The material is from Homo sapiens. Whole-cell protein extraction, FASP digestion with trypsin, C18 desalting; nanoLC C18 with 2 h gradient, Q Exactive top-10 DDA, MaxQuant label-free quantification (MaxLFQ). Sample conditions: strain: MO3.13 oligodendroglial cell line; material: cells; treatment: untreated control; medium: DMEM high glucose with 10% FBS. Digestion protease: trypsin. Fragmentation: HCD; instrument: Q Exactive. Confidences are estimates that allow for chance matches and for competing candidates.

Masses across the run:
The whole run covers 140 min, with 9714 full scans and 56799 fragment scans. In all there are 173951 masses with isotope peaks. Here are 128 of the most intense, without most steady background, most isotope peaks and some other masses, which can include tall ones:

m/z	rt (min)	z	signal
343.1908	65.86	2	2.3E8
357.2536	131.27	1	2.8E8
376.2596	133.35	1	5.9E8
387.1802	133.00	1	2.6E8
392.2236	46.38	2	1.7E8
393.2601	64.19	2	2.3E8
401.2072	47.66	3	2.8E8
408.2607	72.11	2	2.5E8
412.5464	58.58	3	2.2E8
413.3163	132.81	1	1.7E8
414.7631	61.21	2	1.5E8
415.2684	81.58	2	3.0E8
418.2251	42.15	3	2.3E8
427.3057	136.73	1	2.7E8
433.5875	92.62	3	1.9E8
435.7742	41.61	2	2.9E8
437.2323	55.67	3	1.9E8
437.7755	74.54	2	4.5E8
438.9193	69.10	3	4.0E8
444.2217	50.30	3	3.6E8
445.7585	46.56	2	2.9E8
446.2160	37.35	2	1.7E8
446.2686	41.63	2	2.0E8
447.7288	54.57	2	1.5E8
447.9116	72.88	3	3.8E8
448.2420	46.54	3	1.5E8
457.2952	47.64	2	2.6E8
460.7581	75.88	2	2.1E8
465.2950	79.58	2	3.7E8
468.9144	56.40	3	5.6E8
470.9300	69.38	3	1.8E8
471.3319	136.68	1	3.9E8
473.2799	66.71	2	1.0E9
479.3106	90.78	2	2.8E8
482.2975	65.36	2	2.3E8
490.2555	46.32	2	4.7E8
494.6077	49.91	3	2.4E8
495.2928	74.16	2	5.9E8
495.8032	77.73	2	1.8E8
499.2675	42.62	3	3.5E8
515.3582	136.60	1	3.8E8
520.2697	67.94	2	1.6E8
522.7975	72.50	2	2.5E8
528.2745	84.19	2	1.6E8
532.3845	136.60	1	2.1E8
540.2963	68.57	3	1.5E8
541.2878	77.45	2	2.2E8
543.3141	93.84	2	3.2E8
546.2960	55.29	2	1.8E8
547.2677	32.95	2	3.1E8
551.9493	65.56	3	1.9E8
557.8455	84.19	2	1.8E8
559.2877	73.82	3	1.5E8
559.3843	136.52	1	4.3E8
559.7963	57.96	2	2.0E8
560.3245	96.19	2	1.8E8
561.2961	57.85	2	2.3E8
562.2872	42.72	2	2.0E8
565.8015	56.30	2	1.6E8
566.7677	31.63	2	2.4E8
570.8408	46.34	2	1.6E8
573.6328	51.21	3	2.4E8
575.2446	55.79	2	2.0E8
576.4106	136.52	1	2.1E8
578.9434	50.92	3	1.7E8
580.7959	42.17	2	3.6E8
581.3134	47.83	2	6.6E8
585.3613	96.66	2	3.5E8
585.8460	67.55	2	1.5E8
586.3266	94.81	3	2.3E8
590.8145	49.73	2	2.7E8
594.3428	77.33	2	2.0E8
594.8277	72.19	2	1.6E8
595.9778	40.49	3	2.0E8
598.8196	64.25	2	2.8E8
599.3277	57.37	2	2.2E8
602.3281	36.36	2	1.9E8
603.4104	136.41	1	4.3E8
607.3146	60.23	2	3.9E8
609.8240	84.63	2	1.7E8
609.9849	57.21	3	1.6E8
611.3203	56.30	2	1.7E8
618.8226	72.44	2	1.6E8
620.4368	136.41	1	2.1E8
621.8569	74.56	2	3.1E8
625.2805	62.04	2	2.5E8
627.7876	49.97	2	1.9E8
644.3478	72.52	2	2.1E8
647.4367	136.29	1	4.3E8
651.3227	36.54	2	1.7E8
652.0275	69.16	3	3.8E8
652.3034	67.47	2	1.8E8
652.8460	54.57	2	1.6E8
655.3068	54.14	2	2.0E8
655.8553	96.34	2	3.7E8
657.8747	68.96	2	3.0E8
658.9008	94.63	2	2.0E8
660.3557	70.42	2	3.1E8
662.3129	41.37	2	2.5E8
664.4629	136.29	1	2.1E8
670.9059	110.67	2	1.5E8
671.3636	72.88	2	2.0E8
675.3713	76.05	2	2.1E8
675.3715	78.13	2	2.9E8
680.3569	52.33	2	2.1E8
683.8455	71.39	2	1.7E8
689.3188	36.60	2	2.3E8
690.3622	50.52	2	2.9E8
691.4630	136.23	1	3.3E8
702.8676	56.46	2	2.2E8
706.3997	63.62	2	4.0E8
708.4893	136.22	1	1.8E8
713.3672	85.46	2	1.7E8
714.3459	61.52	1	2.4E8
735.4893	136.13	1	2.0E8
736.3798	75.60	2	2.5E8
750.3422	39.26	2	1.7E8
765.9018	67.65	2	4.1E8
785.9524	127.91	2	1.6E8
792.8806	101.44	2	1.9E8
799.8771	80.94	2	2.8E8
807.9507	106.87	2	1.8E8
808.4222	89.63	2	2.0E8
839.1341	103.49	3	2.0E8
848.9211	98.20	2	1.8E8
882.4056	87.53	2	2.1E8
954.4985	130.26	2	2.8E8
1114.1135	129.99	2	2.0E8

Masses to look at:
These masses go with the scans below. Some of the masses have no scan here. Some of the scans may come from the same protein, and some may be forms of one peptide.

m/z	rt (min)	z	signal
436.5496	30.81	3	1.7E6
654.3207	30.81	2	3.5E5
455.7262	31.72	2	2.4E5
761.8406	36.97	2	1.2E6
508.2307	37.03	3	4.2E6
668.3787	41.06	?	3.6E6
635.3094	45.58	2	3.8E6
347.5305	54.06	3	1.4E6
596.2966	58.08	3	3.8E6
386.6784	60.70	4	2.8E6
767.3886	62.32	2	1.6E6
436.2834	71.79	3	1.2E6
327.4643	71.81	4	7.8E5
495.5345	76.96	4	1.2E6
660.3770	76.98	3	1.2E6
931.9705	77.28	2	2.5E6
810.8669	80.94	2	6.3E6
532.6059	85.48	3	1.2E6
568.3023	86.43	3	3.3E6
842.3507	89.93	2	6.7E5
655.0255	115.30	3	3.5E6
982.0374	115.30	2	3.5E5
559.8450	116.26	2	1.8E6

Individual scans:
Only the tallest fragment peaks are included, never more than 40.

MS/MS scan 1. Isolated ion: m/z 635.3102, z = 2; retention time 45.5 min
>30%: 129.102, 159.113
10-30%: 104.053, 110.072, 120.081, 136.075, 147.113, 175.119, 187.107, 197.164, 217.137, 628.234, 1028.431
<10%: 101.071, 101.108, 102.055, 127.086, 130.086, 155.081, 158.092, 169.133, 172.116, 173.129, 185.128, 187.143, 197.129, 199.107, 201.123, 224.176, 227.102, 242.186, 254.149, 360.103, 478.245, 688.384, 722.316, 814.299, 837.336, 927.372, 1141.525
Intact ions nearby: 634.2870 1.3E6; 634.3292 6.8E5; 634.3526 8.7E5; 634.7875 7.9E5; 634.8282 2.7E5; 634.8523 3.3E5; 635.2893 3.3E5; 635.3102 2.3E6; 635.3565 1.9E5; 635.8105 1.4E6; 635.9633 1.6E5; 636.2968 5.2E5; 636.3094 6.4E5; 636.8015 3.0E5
Ions assigned: 628.23 [y5], 814.30 [y7], 1028.43 [y9], 1141.53 [y10], 242.19 [b2], 224.18 [b2-H2O], 101.11 [a1], 101.07 [imm(Q)]
Peptide call: KITIADC[+57.0215]GQLE plus a sodium ion in place of a proton (+21.982 Da), site not determined
Confidence: 0.40

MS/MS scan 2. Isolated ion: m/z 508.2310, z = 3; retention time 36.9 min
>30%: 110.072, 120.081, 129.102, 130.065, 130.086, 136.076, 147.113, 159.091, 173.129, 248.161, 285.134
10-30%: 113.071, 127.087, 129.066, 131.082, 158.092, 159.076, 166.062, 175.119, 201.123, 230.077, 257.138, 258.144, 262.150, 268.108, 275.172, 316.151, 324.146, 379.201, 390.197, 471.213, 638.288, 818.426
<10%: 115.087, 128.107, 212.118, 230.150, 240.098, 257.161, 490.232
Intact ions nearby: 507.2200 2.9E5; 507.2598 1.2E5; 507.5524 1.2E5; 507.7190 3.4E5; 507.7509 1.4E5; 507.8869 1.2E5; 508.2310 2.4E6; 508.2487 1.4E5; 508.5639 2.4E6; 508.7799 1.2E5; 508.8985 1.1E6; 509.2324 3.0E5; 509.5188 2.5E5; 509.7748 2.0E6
Ions assigned: 147.11 [y1], 248.16 [y2], 379.20 [y3], 159.08 [b2], 129.10 [y1-H2O], 130.09 [y1-NH3], 230.15 [y2-H2O], 490.23 [y4-NH3], 131.08 [a2], 471.21 [internal-FHW], 110.07 [imm(H)], 120.08 [imm(F)], 159.09 [imm(W)]
Peptide call: GTFHWSGNEQMTK
Confidence: 0.90

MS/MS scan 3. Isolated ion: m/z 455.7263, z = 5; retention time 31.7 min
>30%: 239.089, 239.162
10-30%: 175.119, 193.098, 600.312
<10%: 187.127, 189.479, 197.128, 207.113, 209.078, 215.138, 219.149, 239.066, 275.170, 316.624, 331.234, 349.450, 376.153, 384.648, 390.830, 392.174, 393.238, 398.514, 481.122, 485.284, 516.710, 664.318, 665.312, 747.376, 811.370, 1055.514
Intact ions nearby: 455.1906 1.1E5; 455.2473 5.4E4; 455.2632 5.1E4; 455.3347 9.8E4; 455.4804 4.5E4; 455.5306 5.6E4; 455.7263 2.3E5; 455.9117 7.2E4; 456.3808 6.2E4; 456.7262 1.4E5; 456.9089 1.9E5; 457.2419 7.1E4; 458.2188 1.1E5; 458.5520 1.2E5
Ions assigned: none
Peptide call: unknown

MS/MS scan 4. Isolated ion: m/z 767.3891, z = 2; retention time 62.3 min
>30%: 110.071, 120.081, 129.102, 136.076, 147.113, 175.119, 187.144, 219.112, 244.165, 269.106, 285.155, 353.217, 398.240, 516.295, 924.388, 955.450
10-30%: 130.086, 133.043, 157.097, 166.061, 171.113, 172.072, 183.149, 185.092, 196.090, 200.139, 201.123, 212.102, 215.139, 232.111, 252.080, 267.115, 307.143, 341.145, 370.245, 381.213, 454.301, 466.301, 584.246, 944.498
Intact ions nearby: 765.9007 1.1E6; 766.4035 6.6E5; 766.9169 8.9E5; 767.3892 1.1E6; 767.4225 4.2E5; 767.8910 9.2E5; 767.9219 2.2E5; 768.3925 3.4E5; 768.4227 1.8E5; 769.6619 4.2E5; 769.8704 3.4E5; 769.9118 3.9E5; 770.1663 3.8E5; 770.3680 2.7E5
Ions assigned: 147.11 [y1], 307.14 [y2], 584.25 [y4], 924.39 [y7], 171.11 [b2], 285.16 [b3], 398.24 [b4], 129.10 [y1-H2O], 130.09 [y1-NH3], 381.21 [b4-NH3], 370.25 [a4], 341.15 [internal-PNE], 133.04 [imm(C(cam))], 136.08 [imm(Y)]
Peptide call: IGNLLVPNENYC[+57.0215]K
Confidence: 0.99

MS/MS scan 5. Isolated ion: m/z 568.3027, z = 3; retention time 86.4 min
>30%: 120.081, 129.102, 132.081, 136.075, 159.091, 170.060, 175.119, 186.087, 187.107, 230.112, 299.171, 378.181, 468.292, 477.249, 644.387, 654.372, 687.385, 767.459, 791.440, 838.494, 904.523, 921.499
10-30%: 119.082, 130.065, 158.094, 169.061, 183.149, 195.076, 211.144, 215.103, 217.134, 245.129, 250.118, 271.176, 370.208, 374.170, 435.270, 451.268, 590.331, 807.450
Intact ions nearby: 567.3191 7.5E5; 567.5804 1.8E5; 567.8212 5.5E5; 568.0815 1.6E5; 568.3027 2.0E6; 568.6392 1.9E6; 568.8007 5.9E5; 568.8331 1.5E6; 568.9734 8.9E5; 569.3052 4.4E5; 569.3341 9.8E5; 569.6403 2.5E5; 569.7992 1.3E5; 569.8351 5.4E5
Ions assigned: 378.18 [y3], 477.25 [y4], 590.33 [y5], 687.39 [y6], 129.10 [y1-H2O], 654.37 [b12-H2O^2+], 374.17 [internal-PFE], 120.08 [imm(F)], 159.09 [imm(W)]
Peptide call: WAGKPFELSPLVC[+57.0215]AK
Confidence: 0.90
Likely also present: ANIALWPPVR (2+), giving 175.12 [y1], 186.09 [b2], 299.17 [b3], 370.21 [b4], 468.29 [y4], 767.46 [y6], 838.49 [y7]

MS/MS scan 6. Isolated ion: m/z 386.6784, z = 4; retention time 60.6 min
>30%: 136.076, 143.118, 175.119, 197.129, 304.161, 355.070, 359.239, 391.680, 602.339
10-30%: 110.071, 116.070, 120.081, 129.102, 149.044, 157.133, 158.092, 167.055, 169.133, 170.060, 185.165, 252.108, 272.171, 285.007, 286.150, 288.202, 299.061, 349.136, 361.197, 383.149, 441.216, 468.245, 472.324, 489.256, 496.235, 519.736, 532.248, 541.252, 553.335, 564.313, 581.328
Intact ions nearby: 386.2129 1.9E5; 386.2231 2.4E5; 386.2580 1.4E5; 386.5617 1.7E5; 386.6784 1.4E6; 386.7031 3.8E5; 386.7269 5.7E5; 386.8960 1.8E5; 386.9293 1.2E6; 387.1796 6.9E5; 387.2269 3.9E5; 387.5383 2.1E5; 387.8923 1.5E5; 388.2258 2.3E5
Ions assigned: 175.12 [y1], 304.16 [y2], 349.14 [b6^2+], 519.74 [b9^2+], 158.09 [y1-NH3], 286.15 [y2-H2O]
Peptide call: VKEGMNIVEAMER and a calcium ion in place of two protons (+37.947 Da), position not fixed by the fragments
Confidence: 0.40

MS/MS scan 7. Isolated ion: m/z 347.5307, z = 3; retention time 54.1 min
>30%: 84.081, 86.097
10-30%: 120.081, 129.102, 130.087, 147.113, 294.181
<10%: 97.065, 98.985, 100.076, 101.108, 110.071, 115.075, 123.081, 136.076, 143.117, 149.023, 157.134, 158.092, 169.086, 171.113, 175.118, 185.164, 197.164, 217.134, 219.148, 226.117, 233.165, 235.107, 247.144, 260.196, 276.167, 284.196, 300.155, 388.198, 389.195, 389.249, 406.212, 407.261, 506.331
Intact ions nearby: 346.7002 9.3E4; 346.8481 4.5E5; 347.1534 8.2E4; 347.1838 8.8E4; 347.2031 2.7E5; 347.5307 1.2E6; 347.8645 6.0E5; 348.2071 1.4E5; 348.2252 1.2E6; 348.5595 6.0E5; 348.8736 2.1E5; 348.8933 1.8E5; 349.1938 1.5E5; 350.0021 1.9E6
Ions assigned: 147.11 [y1], 294.18 [y2], 406.21 [b3], 129.10 [y1-H2O], 130.09 [y1-NH3], 226.12 [b2-NH3], 388.20 [b3-H2O], 101.11 [a1], 84.08 [imm(K-NH3)], 86.10 [imm(L/I)], 120.08 [imm(F)], 136.08 [imm(Y)]
Peptide call: KNYLIDFK
Confidence: 0.90

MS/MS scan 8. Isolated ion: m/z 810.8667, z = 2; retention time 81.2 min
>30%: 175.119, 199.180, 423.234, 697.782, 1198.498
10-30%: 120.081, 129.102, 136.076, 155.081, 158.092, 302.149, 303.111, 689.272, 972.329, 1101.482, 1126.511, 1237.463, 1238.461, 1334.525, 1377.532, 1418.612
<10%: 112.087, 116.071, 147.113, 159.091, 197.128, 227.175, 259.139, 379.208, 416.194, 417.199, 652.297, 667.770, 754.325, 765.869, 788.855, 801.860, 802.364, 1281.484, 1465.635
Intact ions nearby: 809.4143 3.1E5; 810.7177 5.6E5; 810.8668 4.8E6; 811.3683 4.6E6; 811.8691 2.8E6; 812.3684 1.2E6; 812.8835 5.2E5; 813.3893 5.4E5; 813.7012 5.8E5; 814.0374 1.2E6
Ions assigned: 175.12 [y1], 423.23 [y3], 697.78 [y12^2+], 754.33 [y13^2+], 227.18 [b2], 1198.50 [b11], 158.09 [y1-NH3], 259.14 [y2-NH3], 1377.53 [y12-NH3], 689.27 [y12-NH3^2+], 199.18 [a2], 801.86 [p-H2O^2+], 155.08 [internal-PG], 302.15 [internal-PGF], 112.09 [imm(R-NH3)], 120.08 [imm(F)], 802.36 [p-H2O^2+ 13C]
Peptide call: IIPGFMC[+57.0215]QGGDFTR with a sodium ion in place of a proton (+21.982 Da); the site is not settled
Confidence: 0.35

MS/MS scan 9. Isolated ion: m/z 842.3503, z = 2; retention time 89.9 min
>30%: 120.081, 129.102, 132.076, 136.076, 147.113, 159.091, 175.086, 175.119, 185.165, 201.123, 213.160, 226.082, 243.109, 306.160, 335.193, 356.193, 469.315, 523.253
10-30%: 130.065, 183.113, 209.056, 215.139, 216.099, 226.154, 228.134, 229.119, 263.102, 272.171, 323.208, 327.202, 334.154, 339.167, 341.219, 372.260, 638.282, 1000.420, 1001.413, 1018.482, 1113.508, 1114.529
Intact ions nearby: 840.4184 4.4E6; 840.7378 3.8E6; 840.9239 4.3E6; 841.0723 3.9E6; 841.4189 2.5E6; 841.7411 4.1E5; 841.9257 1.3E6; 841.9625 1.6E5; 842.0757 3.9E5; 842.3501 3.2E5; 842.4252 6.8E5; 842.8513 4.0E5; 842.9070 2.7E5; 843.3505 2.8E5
Ions assigned: 175.12 [y1], 306.16 [y2], 263.10 [b2], 638.28 [y4-NH3], 120.08 [imm(F)], 136.08 [imm(Y)], 159.09 [imm(W)]
Peptide call: FDYSQC[+57.0215]DIWYMR
Confidence: 0.90

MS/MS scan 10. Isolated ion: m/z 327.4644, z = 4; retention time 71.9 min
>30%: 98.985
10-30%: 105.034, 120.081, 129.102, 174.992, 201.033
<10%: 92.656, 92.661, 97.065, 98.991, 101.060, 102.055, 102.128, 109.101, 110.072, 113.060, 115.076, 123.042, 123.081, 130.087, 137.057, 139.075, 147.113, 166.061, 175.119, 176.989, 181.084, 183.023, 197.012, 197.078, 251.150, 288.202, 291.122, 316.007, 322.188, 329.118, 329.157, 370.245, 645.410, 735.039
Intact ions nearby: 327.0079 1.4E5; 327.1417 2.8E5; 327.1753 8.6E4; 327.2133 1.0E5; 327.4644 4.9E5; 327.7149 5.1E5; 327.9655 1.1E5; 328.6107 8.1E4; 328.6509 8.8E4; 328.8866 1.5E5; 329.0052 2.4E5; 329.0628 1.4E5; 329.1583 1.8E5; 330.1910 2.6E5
Ions assigned: 175.12 [y1], 288.20 [y2], 645.41 [y5], 251.15 [b2], 322.19 [b3], 110.07 [imm(H)], 120.08 [imm(F)]
Peptide call: LHAVLKPFLLR
Confidence: 0.90

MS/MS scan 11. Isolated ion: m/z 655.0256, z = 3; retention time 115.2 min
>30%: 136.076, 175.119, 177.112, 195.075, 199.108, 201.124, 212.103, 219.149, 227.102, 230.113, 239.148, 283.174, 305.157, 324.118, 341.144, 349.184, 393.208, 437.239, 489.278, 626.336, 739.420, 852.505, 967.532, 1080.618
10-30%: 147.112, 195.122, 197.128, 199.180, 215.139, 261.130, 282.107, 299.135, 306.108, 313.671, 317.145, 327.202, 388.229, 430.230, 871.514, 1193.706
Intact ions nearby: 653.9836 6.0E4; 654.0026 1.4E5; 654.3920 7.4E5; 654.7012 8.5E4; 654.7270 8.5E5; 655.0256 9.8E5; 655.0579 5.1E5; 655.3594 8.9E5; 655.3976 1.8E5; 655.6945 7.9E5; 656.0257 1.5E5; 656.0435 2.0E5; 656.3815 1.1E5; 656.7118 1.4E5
Ions assigned: 175.12 [y1], 388.23 [y4], 489.28 [y5], 626.34 [y6], 313.67 [y6^2+], 739.42 [y7], 852.51 [y8], 967.53 [y9], 1080.62 [y10], 1193.71 [y11], 212.10 [b2], 341.14 [b3], 305.16 [y6-NH3^2+], 195.08 [b2-NH3], 324.12 [b3-NH3], 199.11 [internal-PE-CO], 201.12 [internal-LS], 227.10 [internal-PE], 230.11 [internal-TQ], 299.14 [internal-STQ-H2O], 317.15 [internal-STQ], 430.23 [internal-LSTQ]
Peptide call: NPELSTQLIDIIHTAAAR
Confidence: 0.99

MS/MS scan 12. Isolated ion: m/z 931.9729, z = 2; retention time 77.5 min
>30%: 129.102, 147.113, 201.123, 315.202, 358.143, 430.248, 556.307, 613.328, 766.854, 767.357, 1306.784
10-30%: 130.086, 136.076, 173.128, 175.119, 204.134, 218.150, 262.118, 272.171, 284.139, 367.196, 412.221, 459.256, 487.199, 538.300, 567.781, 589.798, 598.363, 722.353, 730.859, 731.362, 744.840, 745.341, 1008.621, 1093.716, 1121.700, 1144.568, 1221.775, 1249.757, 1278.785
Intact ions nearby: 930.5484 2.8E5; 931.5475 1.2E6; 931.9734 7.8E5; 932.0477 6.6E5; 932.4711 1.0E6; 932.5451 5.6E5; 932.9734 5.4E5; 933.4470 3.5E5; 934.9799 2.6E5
Ions assigned: 175.12 [y1], 556.31 [b6], 613.33 [b7], 730.86 [y14-NH3^2+], 538.30 [b6-H2O], 731.36 [y14-NH3^2+ 13C]
Peptide call: KGAEGLGEEGGLHQDPLR
Confidence: 0.60
Not ruled out: PGPEPAPATDERDRVQK, probability 0.15
Different peptides fit this precursor.
Likely also present: TVLQRPLSLIQGPPGTGK (2+), giving 147.11 [y1], 201.12 [b2], 204.13 [y2], 459.26 [y5], 598.36 [b5], 1008.62 [b9], 1121.70 [b10], 1249.76 [b11], 1306.78 [b12]

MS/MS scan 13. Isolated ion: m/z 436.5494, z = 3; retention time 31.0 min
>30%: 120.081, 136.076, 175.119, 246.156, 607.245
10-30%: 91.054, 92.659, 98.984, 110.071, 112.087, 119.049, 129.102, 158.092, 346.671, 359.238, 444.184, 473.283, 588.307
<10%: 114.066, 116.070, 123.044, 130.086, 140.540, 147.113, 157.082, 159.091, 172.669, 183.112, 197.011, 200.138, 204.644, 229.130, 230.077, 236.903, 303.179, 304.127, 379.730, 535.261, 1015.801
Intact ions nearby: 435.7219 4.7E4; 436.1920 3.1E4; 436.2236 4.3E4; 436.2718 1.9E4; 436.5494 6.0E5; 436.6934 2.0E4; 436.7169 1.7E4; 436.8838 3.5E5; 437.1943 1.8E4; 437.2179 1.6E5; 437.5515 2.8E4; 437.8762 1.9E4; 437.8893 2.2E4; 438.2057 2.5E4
Ions assigned: 175.12 [y1], 246.16 [y2], 359.24 [y3], 473.28 [y4], 588.31 [y5], 607.25 [b5], 304.13 [b5^2+], 158.09 [y1-NH3], 229.13 [y2-NH3], 230.08 [internal-DN], 444.18 [internal-GRDD], 112.09 [imm(R-NH3)], 136.08 [imm(Y)]
Peptide call: YGRDDIDNIAR
Confidence: 0.99

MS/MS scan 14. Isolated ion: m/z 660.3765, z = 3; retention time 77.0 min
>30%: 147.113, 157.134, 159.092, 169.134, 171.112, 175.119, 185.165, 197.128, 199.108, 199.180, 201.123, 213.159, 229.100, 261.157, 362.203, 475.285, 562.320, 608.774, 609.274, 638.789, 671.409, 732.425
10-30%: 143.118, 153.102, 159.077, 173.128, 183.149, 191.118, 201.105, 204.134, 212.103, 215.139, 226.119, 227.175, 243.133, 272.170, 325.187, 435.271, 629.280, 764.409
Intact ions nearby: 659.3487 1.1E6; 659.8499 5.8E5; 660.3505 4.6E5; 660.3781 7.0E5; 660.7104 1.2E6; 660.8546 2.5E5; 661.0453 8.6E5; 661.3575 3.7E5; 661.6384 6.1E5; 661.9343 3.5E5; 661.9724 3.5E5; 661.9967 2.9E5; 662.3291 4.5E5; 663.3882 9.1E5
Ions assigned: 147.11 [y1], 204.13 [y2], 261.16 [y3], 362.20 [y4], 475.29 [y5], 562.32 [y6], 732.43 [y8], 213.16 [b2], 185.17 [a2]
Peptide call: VLLLKEDHEGLGISITGGK
Confidence: 0.90

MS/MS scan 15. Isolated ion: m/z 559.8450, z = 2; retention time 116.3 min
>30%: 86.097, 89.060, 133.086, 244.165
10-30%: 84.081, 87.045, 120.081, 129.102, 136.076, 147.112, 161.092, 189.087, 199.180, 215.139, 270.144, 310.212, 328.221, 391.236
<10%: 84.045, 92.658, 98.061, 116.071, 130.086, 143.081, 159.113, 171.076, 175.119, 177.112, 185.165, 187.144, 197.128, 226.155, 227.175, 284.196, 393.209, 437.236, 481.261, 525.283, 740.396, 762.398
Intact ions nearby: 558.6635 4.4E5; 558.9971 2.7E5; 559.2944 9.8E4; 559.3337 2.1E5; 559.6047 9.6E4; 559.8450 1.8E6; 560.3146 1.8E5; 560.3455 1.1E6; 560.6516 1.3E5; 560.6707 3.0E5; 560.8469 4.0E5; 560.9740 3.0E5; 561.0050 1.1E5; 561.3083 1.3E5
Ions assigned: 147.11 [y1], 244.17 [y2], 391.24 [y3], 189.09 [b2], 129.10 [y1-H2O], 130.09 [y1-NH3], 226.16 [y2-H2O], 171.08 [b2-H2O], 270.14 [b3-H2O], 161.09 [a2], 187.14 [internal-IT-CO], 197.13 [internal-IT-H2O], 199.18 [internal-LL-CO], 215.14 [internal-IT], 227.18 [internal-LL], 310.21 [internal-ITL-H2O], 328.22 [internal-ITL], 84.08 [imm(K-NH3)], 86.10 [imm(L/I)], 120.08 [imm(F)]
Peptide call: TSVITLLFPK
Confidence: 0.90

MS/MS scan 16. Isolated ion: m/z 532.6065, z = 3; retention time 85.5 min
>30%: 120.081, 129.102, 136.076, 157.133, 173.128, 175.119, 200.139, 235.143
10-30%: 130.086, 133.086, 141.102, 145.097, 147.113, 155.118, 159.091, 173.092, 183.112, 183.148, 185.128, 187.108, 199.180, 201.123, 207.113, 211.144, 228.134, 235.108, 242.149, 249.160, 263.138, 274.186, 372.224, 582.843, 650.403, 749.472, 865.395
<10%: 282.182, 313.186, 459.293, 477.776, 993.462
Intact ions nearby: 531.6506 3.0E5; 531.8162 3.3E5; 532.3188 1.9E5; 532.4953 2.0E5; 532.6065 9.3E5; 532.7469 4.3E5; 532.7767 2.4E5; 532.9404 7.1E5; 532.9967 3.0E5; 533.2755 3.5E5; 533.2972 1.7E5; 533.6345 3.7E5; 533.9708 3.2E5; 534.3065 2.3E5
Ions assigned: 147.11 [y1], 372.22 [y4], 865.40 [y8], 993.46 [y9], 228.13 [b2], 129.10 [y1-H2O], 130.09 [y1-NH3], 201.12 [y2-NH3], 200.14 [a2], 136.08 [imm(Y)]
Peptide call: NIYVLQELDNPGAK + a sodium ion in place of a proton (+21.982 Da) (site open)
Confidence: 0.40

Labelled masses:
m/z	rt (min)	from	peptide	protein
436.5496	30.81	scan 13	YGRDDIDNIAR	SMARCA1
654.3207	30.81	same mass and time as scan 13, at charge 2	YGRDDIDNIAR	SMARCA1
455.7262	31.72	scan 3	no label	-
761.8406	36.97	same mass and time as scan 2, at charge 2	GTFHWSGNEQMTK	MAT2B
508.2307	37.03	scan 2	GTFHWSGNEQMTK	MAT2B
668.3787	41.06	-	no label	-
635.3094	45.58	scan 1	KITIADC[+57.0215]GQLE with a sodium ion in place of a proton (+21.982 Da); the site is not settled (only a guess)	PPIA, if the peptide is right
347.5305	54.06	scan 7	KNYLIDFK	TEX10
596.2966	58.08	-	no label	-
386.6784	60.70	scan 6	VKEGMNIVEAMER, carrying a calcium ion in place of two protons (+37.947 Da) at an undetermined site (only a guess)	PPIA, if the peptide is right
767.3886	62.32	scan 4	IGNLLVPNENYC[+57.0215]K	DHPS
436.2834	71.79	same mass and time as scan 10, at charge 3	LHAVLKPFLLR	SMARCA1
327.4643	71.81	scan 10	LHAVLKPFLLR	SMARCA1
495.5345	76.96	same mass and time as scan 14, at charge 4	VLLLKEDHEGLGISITGGK	GOPC
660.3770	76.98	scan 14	VLLLKEDHEGLGISITGGK	GOPC
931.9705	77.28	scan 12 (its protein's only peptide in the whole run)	KGAEGLGEEGGLHQDPLR (uncertain)	USP36, if the peptide is right (rests on one peptide)
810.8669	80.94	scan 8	IIPGFMC[+57.0215]QGGDFTR with a sodium ion in place of a proton (+21.982 Da) (unlocalised) (only a guess)	PPIA (or a close relative), if the peptide is right
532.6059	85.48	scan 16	NIYVLQELDNPGAK, carrying a sodium ion in place of a proton (+21.982 Da) at an undetermined site (only a guess)	XRCC6, if the peptide is right
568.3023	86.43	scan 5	WAGKPFELSPLVC[+57.0215]AK	ZC3HC1
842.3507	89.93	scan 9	FDYSQC[+57.0215]DIWYMR	EED
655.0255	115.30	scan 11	NPELSTQLIDIIHTAAAR	TEX10
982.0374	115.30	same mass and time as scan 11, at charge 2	NPELSTQLIDIIHTAAAR	TEX10
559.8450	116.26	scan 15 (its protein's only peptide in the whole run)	TSVITLLFPK	SLC38A4 (rests on one peptide)

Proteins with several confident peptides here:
- Scans 7 and 11: 2 peptides of Testis-expressed protein 10 (TEX10, Q9NXF1). These scans cover residues 385-392 and 566-583 of its 929 residues.
- Scans 10 and 13: 2 peptides of SWI/SNF-related matrix-associated actin-dependent regulator of chromatin subfamily A member 1 (SMARCA1, P28370). These scans cover residues 387-397 and 863-873 of its 1042 residues.